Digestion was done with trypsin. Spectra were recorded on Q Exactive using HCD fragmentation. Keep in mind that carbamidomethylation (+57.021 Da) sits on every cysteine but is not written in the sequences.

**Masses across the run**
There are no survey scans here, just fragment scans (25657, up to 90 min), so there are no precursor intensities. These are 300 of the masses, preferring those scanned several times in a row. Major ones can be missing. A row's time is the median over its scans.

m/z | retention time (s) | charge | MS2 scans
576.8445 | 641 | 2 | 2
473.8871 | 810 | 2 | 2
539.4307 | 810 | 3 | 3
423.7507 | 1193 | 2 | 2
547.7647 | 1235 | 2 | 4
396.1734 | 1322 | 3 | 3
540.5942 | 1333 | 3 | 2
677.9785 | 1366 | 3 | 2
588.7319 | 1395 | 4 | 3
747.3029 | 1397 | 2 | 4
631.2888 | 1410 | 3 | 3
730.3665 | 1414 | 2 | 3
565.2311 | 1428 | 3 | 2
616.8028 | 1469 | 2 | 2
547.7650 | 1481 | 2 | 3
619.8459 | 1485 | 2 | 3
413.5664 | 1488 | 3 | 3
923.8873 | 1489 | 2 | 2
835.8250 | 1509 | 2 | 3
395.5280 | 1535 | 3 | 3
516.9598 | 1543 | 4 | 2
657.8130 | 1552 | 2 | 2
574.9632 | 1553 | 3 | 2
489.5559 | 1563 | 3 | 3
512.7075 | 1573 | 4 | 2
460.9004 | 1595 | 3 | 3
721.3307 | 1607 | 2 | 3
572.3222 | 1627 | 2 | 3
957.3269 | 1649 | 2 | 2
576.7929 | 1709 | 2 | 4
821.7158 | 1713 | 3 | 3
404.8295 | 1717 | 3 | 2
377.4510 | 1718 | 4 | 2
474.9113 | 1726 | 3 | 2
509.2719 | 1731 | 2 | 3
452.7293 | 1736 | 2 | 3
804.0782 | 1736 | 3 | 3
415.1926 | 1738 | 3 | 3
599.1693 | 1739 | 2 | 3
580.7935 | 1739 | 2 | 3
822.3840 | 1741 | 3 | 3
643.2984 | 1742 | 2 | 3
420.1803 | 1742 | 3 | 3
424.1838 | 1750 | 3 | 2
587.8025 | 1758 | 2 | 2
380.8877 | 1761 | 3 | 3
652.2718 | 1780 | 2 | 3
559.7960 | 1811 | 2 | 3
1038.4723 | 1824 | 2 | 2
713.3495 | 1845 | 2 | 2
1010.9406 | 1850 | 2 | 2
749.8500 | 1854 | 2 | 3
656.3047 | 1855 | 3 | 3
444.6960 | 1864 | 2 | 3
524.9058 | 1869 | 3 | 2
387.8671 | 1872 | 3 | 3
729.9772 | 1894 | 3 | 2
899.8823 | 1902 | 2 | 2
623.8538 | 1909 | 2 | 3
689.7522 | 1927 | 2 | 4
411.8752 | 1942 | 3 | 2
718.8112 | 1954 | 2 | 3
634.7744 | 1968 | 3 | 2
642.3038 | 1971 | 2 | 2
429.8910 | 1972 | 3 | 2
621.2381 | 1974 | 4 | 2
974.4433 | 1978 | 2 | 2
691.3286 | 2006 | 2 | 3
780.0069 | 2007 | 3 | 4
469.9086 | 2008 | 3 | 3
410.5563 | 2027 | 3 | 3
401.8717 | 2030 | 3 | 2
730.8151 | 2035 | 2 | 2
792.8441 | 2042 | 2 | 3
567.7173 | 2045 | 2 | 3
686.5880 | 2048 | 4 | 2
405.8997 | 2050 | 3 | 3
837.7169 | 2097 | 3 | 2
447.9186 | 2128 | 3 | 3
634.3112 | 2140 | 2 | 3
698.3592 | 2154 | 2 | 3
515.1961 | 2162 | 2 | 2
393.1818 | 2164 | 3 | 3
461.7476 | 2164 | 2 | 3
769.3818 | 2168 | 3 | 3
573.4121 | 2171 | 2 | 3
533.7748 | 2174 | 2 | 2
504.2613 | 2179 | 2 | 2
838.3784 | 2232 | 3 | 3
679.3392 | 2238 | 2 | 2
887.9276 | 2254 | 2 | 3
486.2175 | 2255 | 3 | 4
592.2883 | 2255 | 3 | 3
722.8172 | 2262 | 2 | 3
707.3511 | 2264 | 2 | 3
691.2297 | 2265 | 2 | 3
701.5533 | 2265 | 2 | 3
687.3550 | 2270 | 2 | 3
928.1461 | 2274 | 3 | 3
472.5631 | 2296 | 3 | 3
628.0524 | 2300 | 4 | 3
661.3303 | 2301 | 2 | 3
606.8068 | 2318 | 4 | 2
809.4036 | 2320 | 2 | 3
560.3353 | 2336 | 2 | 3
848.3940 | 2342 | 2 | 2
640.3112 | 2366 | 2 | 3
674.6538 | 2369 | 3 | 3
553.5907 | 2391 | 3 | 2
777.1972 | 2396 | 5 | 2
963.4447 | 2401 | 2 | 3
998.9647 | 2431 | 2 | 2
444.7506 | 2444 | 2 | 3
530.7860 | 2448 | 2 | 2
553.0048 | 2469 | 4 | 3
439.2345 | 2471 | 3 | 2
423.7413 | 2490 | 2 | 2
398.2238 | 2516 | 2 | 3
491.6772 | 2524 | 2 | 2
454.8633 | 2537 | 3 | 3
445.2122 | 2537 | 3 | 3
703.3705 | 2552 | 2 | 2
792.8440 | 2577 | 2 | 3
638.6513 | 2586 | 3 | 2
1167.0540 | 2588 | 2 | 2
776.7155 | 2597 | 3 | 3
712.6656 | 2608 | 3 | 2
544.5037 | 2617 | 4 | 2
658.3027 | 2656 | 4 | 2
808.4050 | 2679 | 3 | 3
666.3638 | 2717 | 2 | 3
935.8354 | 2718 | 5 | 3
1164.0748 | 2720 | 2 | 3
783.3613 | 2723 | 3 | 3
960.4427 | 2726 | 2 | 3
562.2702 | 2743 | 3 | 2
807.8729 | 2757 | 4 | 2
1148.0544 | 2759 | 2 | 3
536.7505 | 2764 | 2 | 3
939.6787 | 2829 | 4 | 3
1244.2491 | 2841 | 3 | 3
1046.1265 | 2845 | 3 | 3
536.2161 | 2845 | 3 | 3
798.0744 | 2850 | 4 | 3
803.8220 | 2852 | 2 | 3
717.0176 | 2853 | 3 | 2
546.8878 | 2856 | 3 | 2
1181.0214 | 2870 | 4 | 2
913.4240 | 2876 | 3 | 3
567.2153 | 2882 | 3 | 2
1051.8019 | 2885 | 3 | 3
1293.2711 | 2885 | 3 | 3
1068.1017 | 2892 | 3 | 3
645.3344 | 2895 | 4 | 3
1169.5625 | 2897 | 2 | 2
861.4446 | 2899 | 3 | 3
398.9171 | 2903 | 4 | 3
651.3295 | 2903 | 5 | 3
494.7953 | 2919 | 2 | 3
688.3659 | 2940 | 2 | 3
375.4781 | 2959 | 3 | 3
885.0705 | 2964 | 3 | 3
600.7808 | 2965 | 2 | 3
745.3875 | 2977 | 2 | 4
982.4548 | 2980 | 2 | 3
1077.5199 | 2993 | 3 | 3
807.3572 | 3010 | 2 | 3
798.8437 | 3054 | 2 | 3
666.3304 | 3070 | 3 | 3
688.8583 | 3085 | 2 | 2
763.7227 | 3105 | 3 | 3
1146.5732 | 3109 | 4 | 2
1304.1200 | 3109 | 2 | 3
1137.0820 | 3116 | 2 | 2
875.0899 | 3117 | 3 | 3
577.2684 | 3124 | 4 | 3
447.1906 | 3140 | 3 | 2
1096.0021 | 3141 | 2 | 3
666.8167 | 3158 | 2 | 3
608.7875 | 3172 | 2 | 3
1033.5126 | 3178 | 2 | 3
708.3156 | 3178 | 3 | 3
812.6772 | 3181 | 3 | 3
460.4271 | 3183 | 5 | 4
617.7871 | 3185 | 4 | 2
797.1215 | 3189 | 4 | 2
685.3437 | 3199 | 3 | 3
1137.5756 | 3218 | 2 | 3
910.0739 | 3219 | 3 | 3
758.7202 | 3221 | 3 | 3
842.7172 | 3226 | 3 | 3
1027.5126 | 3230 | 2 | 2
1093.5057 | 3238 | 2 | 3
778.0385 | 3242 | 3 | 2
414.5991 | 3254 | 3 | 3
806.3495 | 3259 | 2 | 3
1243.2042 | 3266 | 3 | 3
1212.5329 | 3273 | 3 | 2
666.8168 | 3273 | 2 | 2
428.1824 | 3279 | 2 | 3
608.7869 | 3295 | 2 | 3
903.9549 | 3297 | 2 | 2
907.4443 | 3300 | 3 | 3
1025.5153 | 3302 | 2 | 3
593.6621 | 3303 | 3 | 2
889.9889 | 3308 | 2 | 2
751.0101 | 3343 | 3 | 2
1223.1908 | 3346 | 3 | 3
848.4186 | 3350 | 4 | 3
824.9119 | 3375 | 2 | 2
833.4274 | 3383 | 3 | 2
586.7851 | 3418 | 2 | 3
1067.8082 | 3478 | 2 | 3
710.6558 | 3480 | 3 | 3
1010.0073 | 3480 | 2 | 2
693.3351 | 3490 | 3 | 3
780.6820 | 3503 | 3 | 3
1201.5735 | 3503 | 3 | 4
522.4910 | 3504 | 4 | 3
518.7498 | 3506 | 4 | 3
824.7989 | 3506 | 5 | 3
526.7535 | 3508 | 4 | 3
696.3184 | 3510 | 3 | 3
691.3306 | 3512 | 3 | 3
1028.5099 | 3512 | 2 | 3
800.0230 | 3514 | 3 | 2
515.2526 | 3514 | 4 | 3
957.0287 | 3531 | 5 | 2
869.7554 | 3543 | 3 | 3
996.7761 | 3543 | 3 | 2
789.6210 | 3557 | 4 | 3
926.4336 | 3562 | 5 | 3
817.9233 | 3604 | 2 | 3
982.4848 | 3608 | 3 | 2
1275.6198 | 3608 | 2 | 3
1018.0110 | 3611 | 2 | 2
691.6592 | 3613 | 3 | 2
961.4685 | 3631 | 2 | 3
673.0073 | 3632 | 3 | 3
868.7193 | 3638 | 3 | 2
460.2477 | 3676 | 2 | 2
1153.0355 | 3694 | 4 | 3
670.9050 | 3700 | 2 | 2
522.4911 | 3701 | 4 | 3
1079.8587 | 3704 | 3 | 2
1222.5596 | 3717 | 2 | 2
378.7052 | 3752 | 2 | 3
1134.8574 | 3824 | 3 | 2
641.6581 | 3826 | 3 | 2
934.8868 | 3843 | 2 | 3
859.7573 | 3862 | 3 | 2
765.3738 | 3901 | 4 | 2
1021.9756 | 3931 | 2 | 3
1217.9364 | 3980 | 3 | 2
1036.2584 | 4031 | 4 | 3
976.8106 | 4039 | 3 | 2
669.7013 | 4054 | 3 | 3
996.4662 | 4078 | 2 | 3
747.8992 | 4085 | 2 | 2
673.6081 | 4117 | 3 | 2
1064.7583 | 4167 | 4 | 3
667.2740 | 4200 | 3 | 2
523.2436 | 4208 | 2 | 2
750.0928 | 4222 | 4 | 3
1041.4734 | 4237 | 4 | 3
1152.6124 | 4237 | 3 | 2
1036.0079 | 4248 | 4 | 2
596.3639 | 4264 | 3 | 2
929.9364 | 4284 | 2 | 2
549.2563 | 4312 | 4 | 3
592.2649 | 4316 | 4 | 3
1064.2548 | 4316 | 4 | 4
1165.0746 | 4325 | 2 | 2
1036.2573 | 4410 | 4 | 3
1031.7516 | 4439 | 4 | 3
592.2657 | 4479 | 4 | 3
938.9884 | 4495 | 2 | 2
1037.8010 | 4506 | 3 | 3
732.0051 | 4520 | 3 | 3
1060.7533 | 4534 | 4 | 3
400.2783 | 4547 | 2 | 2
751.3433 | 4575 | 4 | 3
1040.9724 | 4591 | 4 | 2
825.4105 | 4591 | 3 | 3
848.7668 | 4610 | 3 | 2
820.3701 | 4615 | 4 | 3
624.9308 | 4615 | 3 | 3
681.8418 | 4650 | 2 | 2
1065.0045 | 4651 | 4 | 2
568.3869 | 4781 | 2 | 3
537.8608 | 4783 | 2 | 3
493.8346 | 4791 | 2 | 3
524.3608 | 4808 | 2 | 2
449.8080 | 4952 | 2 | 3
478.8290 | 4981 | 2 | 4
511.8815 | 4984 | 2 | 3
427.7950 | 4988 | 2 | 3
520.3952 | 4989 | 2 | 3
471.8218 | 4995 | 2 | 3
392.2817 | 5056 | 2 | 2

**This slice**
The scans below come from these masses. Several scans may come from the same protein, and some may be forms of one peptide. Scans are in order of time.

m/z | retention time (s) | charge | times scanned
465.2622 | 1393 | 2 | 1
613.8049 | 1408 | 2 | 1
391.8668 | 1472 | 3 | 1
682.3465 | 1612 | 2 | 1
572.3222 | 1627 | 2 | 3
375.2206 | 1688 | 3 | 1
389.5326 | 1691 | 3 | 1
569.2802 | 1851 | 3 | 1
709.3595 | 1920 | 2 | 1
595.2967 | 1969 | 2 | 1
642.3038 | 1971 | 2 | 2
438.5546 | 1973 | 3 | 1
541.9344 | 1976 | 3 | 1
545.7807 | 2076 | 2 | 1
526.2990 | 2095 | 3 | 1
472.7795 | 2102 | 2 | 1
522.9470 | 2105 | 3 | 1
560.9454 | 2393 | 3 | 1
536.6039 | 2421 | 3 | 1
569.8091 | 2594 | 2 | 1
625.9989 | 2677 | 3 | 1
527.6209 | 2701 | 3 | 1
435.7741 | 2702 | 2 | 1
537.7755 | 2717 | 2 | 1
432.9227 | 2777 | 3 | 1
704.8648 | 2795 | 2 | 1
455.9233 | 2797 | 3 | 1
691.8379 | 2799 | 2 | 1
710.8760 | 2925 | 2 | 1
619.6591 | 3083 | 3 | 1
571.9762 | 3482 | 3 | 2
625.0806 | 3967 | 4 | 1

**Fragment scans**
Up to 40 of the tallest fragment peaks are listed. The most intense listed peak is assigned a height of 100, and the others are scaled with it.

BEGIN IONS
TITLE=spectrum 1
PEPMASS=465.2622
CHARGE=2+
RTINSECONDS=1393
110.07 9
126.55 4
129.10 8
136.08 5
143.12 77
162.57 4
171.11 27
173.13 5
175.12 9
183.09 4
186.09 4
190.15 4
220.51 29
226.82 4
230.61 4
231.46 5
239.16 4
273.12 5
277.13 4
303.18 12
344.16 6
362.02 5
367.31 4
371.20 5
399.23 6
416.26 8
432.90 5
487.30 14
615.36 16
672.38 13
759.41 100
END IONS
Fragment annotation: 175.12: y1 +R; 303.18: y3 +GA; 416.26: y4 +L; 487.30: y5 +A; 615.36: y7 +GA; 672.38: y8 +G; 759.41: y9 +S; 171.11: b2 +AV; 399.23: y4-NH3; 371.20: y9-H2O²⁺; 143.12: a2; 186.09: int. GGA; 273.12: int. SGGA
Sequence: AVSGGAALGAR
Reliability: 0.99

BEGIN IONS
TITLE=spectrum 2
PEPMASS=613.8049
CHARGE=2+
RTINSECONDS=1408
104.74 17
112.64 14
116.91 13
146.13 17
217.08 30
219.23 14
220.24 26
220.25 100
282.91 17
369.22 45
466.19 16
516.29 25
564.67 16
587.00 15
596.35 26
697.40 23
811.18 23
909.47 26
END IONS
Fragment annotation: 369.22: y3 +PPR; 596.35: y6 +GAV; 697.40: y7 +T; 909.47: y9 +PD; 217.08: b2 +TD
Sequence: TDTPDTGAVPPR
Reliability: 0.90

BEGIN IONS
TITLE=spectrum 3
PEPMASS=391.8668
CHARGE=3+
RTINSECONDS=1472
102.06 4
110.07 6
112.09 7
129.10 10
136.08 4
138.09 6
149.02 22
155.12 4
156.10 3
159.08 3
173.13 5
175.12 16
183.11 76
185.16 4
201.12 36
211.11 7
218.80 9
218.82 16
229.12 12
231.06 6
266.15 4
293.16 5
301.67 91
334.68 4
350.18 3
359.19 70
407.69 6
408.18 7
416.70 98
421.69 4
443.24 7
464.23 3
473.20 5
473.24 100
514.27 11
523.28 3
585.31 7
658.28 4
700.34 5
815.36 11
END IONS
Fragment annotation: 175.12: y1 +R; 266.15: y4²⁺ +ARE; 301.67: y5²⁺ +A; 359.19: y6²⁺ +D; 416.70: y7²⁺ +D; 473.24: y8²⁺ +L; 229.12: b2 +EV; 443.24: y3-NH3; 514.27: y4-NH3; 585.31: y5-NH3; 293.16: y5-NH3²⁺; 700.34: y6-NH3; 350.18: y6-H2O²⁺; 815.36: y7-NH3; 407.69: y7-H2O²⁺; 408.18: y7-NH3²⁺; 464.23: y8-H2O²⁺; 211.11: b2-H2O; 102.06: a1; 201.12: a2; 231.06: int. DD; 112.09: imm. R-NH3
Sequence: EVLDDAARER
Reliability: 0.99

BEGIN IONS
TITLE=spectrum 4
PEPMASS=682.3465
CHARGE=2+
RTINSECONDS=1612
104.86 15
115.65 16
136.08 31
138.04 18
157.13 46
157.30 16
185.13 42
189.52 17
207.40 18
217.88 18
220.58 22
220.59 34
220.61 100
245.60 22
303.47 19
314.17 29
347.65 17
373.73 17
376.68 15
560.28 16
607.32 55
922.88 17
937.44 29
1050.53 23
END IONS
Fragment annotation: 607.32: y5; 937.44: y9; 1050.53: y10 +L; 185.13: b2 +LA; 314.17: b3 +E; 157.13: a2
Sequence: LAELGDSAPPHEK
Reliability: 0.90

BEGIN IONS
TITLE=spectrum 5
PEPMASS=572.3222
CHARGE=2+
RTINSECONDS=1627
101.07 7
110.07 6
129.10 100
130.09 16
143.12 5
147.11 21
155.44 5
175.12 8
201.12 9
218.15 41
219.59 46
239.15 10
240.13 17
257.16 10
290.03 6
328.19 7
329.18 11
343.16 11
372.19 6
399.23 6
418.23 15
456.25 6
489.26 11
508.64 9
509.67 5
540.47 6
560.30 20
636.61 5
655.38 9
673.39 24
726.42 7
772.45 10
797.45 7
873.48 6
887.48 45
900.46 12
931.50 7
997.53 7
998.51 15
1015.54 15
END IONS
Fragment annotation: 147.11: y1 +K; 218.15: y2 +A; 418.23: y4 +AE; 489.26: y5 +A; 560.30: y6 +A; 673.39: y7 +L; 772.45: y8 +V; 887.48: y9 +D; 1015.54: y10 +Q; 257.16: b2 +KQ; 372.19: b3 +D; 655.38: b6 +VLA; 328.19: b6²⁺; 726.42: b7 +A; 797.45: b8 +A; 399.23: b8²⁺; 997.53: b10 +EA; 129.10: y1-H2O; 130.09: y1-NH3; 201.12: y2-NH3; 329.18: y3-H2O; 998.51: y10-NH3; 239.15: b2-H2O; 240.13: b2-NH3; 343.16: int. QDV; 456.25: int. QDVL; 101.07: imm. Q
Sequence: KQDVLAAAEAK
Reliability: 0.99

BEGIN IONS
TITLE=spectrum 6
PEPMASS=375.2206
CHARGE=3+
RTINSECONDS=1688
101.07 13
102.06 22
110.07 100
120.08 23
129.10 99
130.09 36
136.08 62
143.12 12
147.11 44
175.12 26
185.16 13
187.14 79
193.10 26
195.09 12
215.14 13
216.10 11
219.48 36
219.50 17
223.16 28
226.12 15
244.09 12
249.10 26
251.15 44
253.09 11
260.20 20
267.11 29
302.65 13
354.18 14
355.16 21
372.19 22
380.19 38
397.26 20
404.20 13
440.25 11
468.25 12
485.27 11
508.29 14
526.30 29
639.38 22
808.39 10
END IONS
Fragment annotation: 147.11: y1 +K; 260.20: y2 +L; 397.26: y3 +H; 526.30: y4 +E; 639.38: y5 +I; 372.19: b3 +KNE; 485.27: b4 +I; 129.10: y1-H2O; 130.09: y1-NH3; 508.29: y4-H2O; 226.12: b2-NH3; 354.18: b3-H2O; 355.16: b3-NH3; 468.25: b4-NH3; 380.19: int. IEH; 102.06: imm. E; 110.07: imm. H
Sequence: KNEIIEHLK
Reliability: 0.99

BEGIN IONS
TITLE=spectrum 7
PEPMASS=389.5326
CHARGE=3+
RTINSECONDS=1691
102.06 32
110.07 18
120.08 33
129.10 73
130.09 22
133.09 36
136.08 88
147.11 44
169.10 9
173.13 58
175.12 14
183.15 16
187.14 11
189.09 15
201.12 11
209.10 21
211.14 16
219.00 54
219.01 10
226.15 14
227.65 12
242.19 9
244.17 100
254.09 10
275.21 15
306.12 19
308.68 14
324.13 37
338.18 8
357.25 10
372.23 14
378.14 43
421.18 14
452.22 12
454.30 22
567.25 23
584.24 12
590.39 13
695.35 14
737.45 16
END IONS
Fragment annotation: 147.11: y1 +K; 244.17: y2 +P; 357.25: y3 +L; 454.30: y4 +P; 227.65: y4²⁺; 209.10: b2 +AH; 324.13: b3 +D; 421.18: b4 +P; 584.24: b5 +Y; 129.10: y1-H2O; 130.09: y1-NH3; 226.15: y2-H2O; 306.12: b3-H2O; 183.15: int. PL-CO; 211.14: int. PL; 102.06: imm. E; 110.07: imm. H; 136.08: imm. Y
Sequence: AHDPYEPLPK
Reliability: 0.99

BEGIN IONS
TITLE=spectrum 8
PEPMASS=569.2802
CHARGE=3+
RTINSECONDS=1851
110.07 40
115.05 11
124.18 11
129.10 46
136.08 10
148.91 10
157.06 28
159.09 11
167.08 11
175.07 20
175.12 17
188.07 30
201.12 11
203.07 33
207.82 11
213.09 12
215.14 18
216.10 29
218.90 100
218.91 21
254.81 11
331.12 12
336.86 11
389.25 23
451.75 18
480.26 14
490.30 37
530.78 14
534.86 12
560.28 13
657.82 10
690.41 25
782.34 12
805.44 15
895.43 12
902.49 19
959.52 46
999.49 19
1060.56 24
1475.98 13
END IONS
Fragment annotation: 389.25: y4; 490.30: y5 +T; 690.41: y7 +SL; 805.44: y8 +D; 902.49: y9 +P; 451.75: y9²⁺; 959.52: y10 +G; 480.26: y10²⁺; 1060.56: y11 +T; 530.78: y11²⁺; 203.07: b2 +SD; 129.10: y1-H2O; 175.07: a2; 216.10: int. TGG; 331.12: int. DNT
Sequence: SDNTDITGPDSLTGGKK
Reliability: 0.99

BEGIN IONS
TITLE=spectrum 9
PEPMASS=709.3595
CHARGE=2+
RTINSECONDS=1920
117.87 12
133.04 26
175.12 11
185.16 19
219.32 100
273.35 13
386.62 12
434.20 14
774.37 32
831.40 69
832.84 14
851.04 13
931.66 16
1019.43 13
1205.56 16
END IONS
Fragment annotation: 175.12: y1 +R; 434.20: y4 +SGD; 774.37: y8; 831.40: y9 +G; 1205.56: y12 +CTL; 185.16: a2; 133.04: imm. C(cam)
Sequence: IVCTLGPATASGDR
Reliability: 0.90

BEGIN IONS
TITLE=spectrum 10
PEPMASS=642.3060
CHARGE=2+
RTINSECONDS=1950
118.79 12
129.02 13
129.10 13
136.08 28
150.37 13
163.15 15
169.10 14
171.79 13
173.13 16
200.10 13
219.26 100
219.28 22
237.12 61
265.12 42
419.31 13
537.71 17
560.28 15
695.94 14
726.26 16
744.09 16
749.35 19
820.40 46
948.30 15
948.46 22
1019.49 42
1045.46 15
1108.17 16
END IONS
Fragment annotation: 749.35: y6; 820.40: y7 +A; 948.46: y8 +Q; 1019.49: y9 +A; 265.12: b2 +TY; 237.12: a2; 200.10: int. AQ; 136.08: imm. Y
Sequence: TYAQACSDVLR
Reliability: 0.90

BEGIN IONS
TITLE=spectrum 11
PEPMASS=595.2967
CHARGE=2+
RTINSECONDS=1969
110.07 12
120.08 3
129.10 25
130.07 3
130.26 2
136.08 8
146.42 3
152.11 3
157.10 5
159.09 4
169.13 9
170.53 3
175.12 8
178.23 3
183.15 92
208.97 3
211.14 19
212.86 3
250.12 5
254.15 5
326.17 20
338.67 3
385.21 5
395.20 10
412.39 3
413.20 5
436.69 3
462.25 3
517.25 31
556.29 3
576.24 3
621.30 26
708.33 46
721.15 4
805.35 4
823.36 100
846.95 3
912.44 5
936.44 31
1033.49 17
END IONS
Fragment annotation: 175.12: y1 +R; 395.20: y3 +GY; 621.30: y5 +PE; 708.33: y6 +S; 823.36: y7 +D; 936.44: y8 +I; 1033.49: y9 +P; 517.25: y9²⁺; 157.10: b2 +GV; 254.15: b3 +P; 805.35: y7-H2O; 129.10: a2; 183.15: int. PI-CO; 211.14: int. PI; 326.17: int. PID; 413.20: int. PIDS; 136.08: imm. Y
Sequence: GVPIDSPEGYR
Reliability: 0.99

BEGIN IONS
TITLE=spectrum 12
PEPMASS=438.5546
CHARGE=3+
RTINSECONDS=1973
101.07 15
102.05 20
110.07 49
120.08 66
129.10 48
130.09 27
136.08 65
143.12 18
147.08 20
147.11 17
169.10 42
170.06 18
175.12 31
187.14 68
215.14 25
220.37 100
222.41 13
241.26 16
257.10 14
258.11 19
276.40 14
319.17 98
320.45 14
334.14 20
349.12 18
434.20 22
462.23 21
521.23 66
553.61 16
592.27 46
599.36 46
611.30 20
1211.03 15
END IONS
Fragment annotation: 175.12: y1 +R; 319.17: y3 +GS; 434.20: y4 +D; 521.23: y5 +S; 592.27: y6 +A; 462.23: b4; 334.14: int. EGF; 102.05: imm. E; 120.08: imm. F
Sequence: FKEGFIASDGSR
Reliability: 0.99

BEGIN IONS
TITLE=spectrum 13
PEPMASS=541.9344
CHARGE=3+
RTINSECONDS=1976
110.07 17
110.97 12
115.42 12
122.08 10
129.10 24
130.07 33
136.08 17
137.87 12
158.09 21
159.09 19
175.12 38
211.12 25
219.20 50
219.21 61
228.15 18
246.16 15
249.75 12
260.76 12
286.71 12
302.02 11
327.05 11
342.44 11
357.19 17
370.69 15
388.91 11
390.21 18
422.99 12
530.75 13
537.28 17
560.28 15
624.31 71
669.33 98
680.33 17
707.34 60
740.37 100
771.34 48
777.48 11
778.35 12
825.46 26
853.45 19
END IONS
Fragment annotation: 175.12: y1 +R; 390.21: y3 +QS; 537.28: y4 +F; 624.31: y5 +S; 771.34: y6 +M(ox); 228.15: b2 +AR; 669.33: b7; 740.37: b8 +A; 370.69: b8²⁺; 853.45: b9 +I; 158.09: y1-NH3; 707.34: y6-CH4SO; 211.12: b2-NH3; 825.46: a9
Sequence: ARPGTADAIM(ox)SFQSR
Reliability: 0.99

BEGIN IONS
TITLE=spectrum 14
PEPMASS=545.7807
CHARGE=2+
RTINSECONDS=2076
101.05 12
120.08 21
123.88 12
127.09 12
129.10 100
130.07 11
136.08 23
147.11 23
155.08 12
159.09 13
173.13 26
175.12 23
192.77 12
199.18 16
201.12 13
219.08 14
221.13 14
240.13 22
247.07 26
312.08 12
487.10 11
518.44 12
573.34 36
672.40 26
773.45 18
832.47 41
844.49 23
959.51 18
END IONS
Fragment annotation: 175.12: y1 +R; 573.34: y5; 672.40: y6 +V; 773.45: y7 +T; 844.49: y8 +A; 959.51: y9 +D; 247.07: b2 +MD; 219.08: a2
Sequence: MDATVEVAVR
Reliability: 0.99

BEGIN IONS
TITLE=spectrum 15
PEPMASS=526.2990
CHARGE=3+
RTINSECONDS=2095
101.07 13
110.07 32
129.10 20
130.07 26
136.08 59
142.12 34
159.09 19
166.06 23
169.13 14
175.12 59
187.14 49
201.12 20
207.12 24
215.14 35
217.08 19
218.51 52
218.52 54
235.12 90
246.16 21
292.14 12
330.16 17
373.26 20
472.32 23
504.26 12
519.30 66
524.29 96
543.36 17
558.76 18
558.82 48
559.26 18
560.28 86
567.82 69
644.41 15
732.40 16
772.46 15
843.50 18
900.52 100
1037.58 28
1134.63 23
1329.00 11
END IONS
Fragment annotation: 175.12: y1 +R; 373.26: y3 +VV; 472.32: y4 +V; 543.36: y5 +A; 644.41: y6 +T; 772.46: y7 +Q; 843.50: y8 +A; 900.52: y9 +G; 1037.58: y10 +H; 519.30: y10²⁺; 1134.63: y11 +P; 567.82: y11²⁺; 732.40: y14²⁺ +TDI; 215.14: b2 +LT; 330.16: b3 +D; 558.82: y11-H2O²⁺; 187.14: a2; 207.12: int. PH-CO; 217.08: int. TD; 235.12: int. PH; 292.14: int. PHG; 101.07: imm. Q; 110.07: imm. H
Sequence: LTDIPHGAQTAVVVR
Reliability: 0.99

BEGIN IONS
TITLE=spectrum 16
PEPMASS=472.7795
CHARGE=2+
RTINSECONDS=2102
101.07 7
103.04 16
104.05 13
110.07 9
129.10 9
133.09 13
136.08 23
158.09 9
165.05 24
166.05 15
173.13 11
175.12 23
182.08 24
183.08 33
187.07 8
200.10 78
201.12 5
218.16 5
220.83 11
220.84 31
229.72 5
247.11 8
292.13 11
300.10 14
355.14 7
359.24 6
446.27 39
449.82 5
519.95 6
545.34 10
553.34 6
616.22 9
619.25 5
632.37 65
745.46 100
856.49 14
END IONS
Fragment annotation: 175.12: y1 +R; 359.24: y3 +AI; 446.27: y4 +S; 545.34: y5 +V; 632.37: y6 +S; 745.46: y7 +L; 200.10: b2 +AQ; 158.09: y1-NH3; 856.49: y8-NH3; 183.08: b2-NH3; 173.13: int. LS-CO; 201.12: int. LS; 101.07: imm. Q
Sequence: AQLSVSAIR
Reliability: 0.99

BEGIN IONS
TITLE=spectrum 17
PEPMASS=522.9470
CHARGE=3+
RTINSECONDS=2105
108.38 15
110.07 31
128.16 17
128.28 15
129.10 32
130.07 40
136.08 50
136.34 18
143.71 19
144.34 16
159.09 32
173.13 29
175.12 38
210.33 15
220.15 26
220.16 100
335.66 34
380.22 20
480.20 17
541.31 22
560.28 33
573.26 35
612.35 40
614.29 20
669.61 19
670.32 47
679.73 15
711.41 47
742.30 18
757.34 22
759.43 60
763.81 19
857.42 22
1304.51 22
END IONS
Fragment annotation: 175.12: y1 +R; 573.26: y5; 670.32: y6 +P; 335.66: y6²⁺; 757.34: y7 +S; 541.31: b5; 612.35: b6 +A; 711.41: b7 +V
Sequence: RLDGVAVVSPDDAPR
Reliability: 0.99

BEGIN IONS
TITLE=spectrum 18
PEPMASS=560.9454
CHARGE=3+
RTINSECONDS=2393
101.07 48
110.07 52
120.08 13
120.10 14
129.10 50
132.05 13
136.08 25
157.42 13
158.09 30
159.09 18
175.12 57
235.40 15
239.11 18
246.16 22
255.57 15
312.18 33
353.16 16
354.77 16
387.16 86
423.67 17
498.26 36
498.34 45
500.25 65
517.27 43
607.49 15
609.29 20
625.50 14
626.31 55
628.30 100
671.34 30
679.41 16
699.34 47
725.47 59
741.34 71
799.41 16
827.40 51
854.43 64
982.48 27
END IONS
Fragment annotation: 175.12: y1 +R; 312.18: y2 +H; 498.26: y3 +W; 626.31: y4 +Q; 741.34: y5 +D; 854.43: y6 +I; 982.48: y7 +Q; 387.16: b3 +RDD; 500.25: b4 +L; 628.30: b5 +Q; 699.34: b6 +A; 827.40: b7 +Q; 158.09: y1-NH3; 609.29: y4-NH3; 671.34: a6; 799.41: a7; 101.07: imm. Q; 110.07: imm. H; 159.09: imm. W
Sequence: RDDLQAQIDQWHR
Reliability: 0.99

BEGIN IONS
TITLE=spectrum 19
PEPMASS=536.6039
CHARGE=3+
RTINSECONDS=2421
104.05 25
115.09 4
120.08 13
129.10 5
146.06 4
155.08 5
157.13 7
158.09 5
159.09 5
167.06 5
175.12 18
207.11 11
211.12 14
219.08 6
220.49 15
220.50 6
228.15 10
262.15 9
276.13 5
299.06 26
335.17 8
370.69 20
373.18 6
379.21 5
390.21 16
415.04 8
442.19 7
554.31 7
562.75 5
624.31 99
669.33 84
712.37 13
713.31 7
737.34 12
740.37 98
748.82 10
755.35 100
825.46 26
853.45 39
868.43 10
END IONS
Relative to scan 13, the neutral mass is about 15.99 Da lighter. The peaks in common include scan 13's b2, b7, b8, b8²⁺, b9, y1, y3 and y5. Shifted by that mass: that scan's y6 to 755.35.
Fragment annotation: 175.12: y1 +R; 262.15: y2 +S; 390.21: y3 +Q; 624.31: y5 +SF; 755.35: y6 +M; 868.43: y7 +I; 228.15: b2 +AR; 554.31: b6; 669.33: b7 +D; 335.17: b7²⁺; 740.37: b8 +A; 370.69: b8²⁺; 853.45: b9 +I; 158.09: y1-NH3; 373.18: y3-NH3; 737.34: y6-H2O; 211.12: b2-NH3; 712.37: a8; 825.46: a9; 155.08: int. PG; 219.08: int. MS; 276.13: int. FQ; 442.19: int. PGTAD; 104.05: imm. M; 120.08: imm. F
Sequence: ARPGTADAIMSFQSR
Reliability: 0.99

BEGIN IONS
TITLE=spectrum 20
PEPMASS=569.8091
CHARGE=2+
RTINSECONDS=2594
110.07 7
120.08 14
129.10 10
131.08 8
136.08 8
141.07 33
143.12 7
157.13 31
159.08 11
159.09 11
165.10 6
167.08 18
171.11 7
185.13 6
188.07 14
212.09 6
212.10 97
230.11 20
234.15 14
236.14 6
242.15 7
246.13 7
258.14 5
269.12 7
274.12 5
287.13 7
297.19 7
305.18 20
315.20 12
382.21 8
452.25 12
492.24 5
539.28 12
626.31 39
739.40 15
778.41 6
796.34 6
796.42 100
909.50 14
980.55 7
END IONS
Fragment annotation: 234.15: y2 +SK; 305.18: y3 +A; 452.25: y4 +F; 539.28: y5 +S; 626.31: y6 +S; 739.40: y7 +L; 796.42: y8 +G; 909.50: y9 +I; 980.55: y10 +A; 159.08: b2 +GT; 230.11: b3 +A; 129.10: y1-H2O; 778.41: y8-H2O; 141.07: b2-H2O; 212.10: b3-H2O; 382.21: b5-H2O; 131.08: a2; 143.12: int. IG-CO; 157.13: int. AI-CO; 171.11: int. IG; 185.13: int. AI; 242.15: int. AIG; 258.14: int. GLS; 120.08: imm. F
Sequence: GTAIGLSSFASK
Reliability: 0.99

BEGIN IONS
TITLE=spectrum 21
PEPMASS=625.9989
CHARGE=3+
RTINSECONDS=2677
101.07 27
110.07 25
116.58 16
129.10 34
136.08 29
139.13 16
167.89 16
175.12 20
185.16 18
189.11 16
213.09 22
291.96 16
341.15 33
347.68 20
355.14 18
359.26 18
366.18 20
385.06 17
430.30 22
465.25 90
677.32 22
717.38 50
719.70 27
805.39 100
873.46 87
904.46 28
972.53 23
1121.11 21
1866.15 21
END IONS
Fragment annotation: 359.26: y3 +LVK; 430.30: y4 +A; 717.38: y7 +GDD; 873.46: y9 +GV; 972.53: y10 +V; 366.18: b3 +HVE; 465.25: b4 +V; 677.32: b6 +PD; 805.39: b7 +Q; 904.46: b8 +V; 129.10: y1-H2O; 213.09: int. PD; 341.15: int. PDQ; 101.07: imm. Q; 110.07: imm. H
Sequence: HVEVPDQVVGVGDDALVK
Reliability: 0.99

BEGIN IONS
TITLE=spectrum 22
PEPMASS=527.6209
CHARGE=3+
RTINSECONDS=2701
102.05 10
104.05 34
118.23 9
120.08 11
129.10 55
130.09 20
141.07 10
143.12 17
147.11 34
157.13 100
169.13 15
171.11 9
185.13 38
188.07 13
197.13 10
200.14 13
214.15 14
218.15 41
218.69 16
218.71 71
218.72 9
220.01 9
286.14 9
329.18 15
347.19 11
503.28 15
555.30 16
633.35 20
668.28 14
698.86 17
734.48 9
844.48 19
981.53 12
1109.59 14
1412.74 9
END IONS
Fragment annotation: 147.11: y1 +K; 218.15: y2 +A; 347.19: y3 +E; 503.28: y5 +GV; 844.48: y8 +DII; 981.53: y9 +H; 1109.59: y11 +GA; 555.30: y11²⁺; 633.35: y13²⁺ +GV; 698.86: y14²⁺ +M; 185.13: b2 +AL; 129.10: y1-H2O; 130.09: y1-NH3; 200.14: y2-H2O; 329.18: y3-H2O; 157.13: a2; 143.12: int. IG-CO; 171.11: int. IG; 286.14: int. GVE; 102.05: imm. E; 104.05: imm. M
Sequence: ALMGVGAHDIIGVEAK
Reliability: 0.99

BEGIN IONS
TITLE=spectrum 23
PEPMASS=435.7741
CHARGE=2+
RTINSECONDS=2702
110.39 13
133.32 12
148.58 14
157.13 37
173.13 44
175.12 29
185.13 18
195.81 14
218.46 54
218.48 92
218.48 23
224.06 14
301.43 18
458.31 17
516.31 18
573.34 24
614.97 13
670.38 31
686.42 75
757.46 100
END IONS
Fragment annotation: 175.12: y1 +R; 458.31: y4 +AVL; 686.42: y6 +VE; 757.46: y7 +A; 185.13: b2 +LA; 157.13: a2
Sequence: LAVEAVLR
Reliability: 0.70
Next best: LALGDLLR (confidence 0.10)
From: T-complex protein 1 subunit beta (Cct2, P80314), if the peptide is right

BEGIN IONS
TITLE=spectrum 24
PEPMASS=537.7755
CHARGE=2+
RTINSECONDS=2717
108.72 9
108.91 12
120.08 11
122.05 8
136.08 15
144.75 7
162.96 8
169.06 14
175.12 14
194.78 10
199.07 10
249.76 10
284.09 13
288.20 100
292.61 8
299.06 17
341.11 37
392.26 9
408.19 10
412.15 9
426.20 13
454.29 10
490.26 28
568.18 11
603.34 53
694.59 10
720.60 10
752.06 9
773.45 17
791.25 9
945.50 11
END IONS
Fragment annotation: 175.12: y1 +R; 288.20: y2 +I; 490.26: y4 +SD; 603.34: y5 +L; 773.45: y7 +GL; 945.50: y9 +GD; 169.06: b2-H2O; 284.09: b3-H2O; 341.11: b4-H2O
Sequence: EGDGLLSDIR
Reliability: 0.99

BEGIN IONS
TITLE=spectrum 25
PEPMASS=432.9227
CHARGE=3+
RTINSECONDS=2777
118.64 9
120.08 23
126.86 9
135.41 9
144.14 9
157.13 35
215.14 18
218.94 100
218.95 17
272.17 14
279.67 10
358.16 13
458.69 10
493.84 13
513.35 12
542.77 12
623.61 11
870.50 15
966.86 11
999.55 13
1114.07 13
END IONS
Fragment annotation: 272.17: y2 +PR; 513.35: y4 +LK; 870.50: y7 +DLE; 999.55: y8 +E; 157.13: a2; 358.16: int. IED
Sequence: ALIEDLELKPR
Reliability: 0.90

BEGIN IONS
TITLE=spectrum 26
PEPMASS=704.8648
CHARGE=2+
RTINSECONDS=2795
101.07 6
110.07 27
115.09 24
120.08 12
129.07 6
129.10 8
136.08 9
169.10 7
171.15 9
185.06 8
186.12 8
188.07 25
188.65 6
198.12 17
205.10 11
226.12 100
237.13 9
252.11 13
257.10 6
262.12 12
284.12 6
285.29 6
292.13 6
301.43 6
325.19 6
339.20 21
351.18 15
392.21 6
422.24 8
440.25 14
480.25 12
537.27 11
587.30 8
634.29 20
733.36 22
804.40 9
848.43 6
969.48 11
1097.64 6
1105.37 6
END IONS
Fragment annotation: 587.30: y5; 969.48: y9; 226.12: b2 +PQ; 339.20: b3 +L; 440.25: b4 +T; 480.25: b9²⁺; 537.27: b10²⁺ +N; 422.24: b4-H2O; 198.12: a2; 169.10: int. PA; 237.13: int. VH; 252.11: int. HN; 284.12: int. PAD; 351.18: int. VHN; 634.29: int. PADVHN; 101.07: imm. Q; 110.07: imm. H; 120.08: imm. F
Sequence: PQLTPADVHNVAF
Reliability: 0.99

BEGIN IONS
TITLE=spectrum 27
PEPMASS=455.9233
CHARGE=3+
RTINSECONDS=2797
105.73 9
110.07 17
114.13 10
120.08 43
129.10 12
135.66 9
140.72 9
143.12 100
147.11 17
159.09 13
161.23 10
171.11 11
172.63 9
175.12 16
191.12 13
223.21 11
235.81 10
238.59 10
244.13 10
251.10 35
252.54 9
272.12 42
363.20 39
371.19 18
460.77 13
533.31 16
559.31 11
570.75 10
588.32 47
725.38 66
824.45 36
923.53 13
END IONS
Fragment annotation: 175.12: y1 +R; 588.32: y5; 725.38: y6 +H; 363.20: y6²⁺; 824.45: y7 +V; 923.53: y8 +V; 171.11: b2 +AV; 143.12: a2; 272.12: int. VGD; 371.19: int. VGDV; 110.07: imm. H; 159.09: imm. W
Sequence: AVGDVVVHGLGWR via the M+1 peak
Reliability: 0.90

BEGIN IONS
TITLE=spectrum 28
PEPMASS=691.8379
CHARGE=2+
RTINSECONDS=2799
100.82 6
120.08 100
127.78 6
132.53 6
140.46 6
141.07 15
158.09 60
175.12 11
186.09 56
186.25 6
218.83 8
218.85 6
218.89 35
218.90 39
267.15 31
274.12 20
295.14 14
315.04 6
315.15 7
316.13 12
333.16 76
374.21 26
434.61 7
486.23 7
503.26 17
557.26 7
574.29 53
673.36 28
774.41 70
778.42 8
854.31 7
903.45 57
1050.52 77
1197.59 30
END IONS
Fragment annotation: 175.12: y1 +R; 374.21: y3 +AQ; 503.26: y4 +E; 574.29: y5 +A; 673.36: y6 +V; 774.41: y7 +T; 903.45: y8 +E; 1050.52: y9 +F; 1197.59: y10 +F; 186.09: b2 +NA; 333.16: b3 +F; 486.23: y4-NH3; 557.26: y5-NH3; 315.15: b3-H2O; 316.13: b3-NH3; 158.09: a2; 267.15: int. FF-CO; 295.14: int. FF; 120.08: imm. F
Sequence: NAFFETVAEAQR
Reliability: 0.99

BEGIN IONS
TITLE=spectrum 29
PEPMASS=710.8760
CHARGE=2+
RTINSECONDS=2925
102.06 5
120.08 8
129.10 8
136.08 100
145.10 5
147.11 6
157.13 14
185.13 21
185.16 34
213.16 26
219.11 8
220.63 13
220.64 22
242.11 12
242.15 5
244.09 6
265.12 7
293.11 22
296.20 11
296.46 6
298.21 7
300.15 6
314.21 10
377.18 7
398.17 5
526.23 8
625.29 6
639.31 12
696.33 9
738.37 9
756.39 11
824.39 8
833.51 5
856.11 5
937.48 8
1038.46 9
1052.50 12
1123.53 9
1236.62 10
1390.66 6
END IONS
Fragment annotation: 696.33: y6; 824.39: y7 +Q; 937.48: y8 +I; 1052.50: y9 +D; 1123.53: y10 +A; 1236.62: y11 +L; 185.13: b2 +AI; 298.21: b3 +L; 157.13: a2; 300.15: int. LAD; 102.06: imm. E; 120.08: imm. F
Sequence: AILADIQSGEFTR
Reliability: 0.98

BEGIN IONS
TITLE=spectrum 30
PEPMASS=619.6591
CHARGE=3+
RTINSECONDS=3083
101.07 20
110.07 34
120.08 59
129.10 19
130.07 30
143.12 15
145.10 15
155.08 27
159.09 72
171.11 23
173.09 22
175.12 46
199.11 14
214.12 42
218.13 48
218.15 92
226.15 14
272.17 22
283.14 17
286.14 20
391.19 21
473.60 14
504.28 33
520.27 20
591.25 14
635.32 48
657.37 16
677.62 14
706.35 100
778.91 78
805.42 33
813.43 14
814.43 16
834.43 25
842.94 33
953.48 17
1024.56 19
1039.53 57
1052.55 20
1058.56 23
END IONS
Fragment annotation: 175.12: y1 +R; 391.19: y3 +TD; 504.28: y4 +I; 635.32: y5 +M; 706.35: y6 +A; 805.42: y7 +V; 1058.56: y10 +PGV; 657.37: y12²⁺ +RV; 778.91: y15²⁺ +GAD; 842.94: y16²⁺ +Q; 173.09: b2 +AT; 953.48: b10; 1052.55: b11 +V; 834.43: y16-NH3²⁺; 155.08: b2-H2O; 283.14: b3-H2O; 145.10: a2; 1024.56: a11; 143.12: int. VA-CO; 171.11: int. VA; 101.07: imm. Q
Sequence: ATQGADRVPGVVAMITDR
Reliability: 0.99

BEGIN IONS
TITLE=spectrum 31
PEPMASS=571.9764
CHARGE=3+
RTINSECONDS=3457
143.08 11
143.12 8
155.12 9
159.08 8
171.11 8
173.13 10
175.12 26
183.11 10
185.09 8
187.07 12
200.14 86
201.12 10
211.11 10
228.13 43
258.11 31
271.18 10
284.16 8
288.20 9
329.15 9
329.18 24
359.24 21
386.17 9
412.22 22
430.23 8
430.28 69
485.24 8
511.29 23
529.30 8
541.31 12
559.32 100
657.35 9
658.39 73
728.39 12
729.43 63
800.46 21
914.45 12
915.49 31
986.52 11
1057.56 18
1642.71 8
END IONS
Fragment annotation: 175.12: y1 +R; 288.20: y2 +I; 359.24: y3 +A; 430.28: y4 +A; 559.32: y5 +E; 658.39: y6 +V; 729.43: y7 +A; 800.46: y8 +A; 915.49: y9 +D; 986.52: y10 +A; 1057.56: y11 +A; 228.13: b2 +NL; 329.18: b3 +T; 430.23: b4 +T; 529.30: b5 +V; 657.35: b6 +Q; 728.39: b7 +A; 914.45: b9 +AD; 271.18: y2-NH3; 541.31: y5-H2O; 211.11: b2-NH3; 412.22: b4-H2O; 511.29: b5-H2O; 200.14: a2; 143.08: int. AA; 143.12: int. AV-CO; 159.08: int. AD-CO; 171.11: int. AV; 173.13: int. TV-CO; 183.11: int. TV-H2O; 187.07: int. AD; 201.12: int. TV; 258.11: int. AAD; 329.15: int. AADA; 386.17: int. QAAD
Sequence: NLTTVQAADAAVEAAIR
Reliability: 0.99

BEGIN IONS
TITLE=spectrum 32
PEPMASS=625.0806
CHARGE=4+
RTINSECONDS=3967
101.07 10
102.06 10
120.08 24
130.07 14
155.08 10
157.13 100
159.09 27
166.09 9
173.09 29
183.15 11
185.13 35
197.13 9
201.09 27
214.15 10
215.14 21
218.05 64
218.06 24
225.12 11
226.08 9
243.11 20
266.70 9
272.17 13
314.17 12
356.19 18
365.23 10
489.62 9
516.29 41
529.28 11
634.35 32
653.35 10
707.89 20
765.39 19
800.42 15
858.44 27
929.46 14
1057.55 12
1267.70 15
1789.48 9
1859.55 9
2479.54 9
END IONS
Fragment annotation: 272.17: y2 +PR; 516.29: y4 +PF; 653.35: y5 +H; 800.42: y6 +F; 929.46: y7 +E; 1057.55: y8 +K; 529.28: y8²⁺; 1267.70: y10 +PI; 634.35: y10²⁺; 707.89: y11²⁺ +F; 765.39: y12²⁺ +D; 858.44: y13²⁺ +W; 185.13: b2 +AI; 314.17: b3 +E; 157.13: a2; 243.11: int. NQ; 356.19: int. LNQ; 101.07: imm. Q; 102.06: imm. E; 120.08: imm. F; 159.09: imm. W
Sequence: AIELNQIWDFPIKEFHPFPR
Reliability: 0.99

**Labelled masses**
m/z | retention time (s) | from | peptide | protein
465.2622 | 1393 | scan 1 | AVSGGAALGAR | -
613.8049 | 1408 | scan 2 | TDTPDTGAVPPR | -
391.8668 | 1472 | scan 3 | EVLDDAARER | -
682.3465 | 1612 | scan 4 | LAELGDSAPPHEK | -
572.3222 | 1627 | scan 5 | KQDVLAAAEAK | -
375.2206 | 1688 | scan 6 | KNEIIEHLK | -
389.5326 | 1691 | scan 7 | AHDPYEPLPK | -
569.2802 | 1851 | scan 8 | SDNTDITGPDSLTGGKK | -
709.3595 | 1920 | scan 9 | IVCTLGPATASGDR | -
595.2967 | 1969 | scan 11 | GVPIDSPEGYR | -
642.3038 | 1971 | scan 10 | TYAQACSDVLR | -
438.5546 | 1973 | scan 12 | FKEGFIASDGSR | -
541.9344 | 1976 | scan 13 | ARPGTADAIM(ox)SFQSR | -
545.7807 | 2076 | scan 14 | MDATVEVAVR | -
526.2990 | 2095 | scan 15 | LTDIPHGAQTAVVVR | -
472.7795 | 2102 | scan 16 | AQLSVSAIR | -
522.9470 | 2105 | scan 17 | RLDGVAVVSPDDAPR | -
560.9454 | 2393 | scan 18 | RDDLQAQIDQWHR | -
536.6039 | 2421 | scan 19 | ARPGTADAIMSFQSR | -
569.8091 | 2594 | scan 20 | GTAIGLSSFASK | -
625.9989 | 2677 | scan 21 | HVEVPDQVVGVGDDALVK | -
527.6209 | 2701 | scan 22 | ALMGVGAHDIIGVEAK | -
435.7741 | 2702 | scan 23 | LAVEAVLR (uncertain) | Cct2, if the peptide is right
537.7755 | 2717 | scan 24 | EGDGLLSDIR | -
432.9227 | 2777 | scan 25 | ALIEDLELKPR | -
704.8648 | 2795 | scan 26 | PQLTPADVHNVAF | -
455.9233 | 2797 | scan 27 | AVGDVVVHGLGWR via the M+1 peak | -
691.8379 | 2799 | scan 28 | NAFFETVAEAQR | -
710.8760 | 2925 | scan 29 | AILADIQSGEFTR | -
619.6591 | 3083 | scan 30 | ATQGADRVPGVVAMITDR | -
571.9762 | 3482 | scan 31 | NLTTVQAADAAVEAAIR | -
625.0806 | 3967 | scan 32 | AIELNQIWDFPIKEFHPFPR | -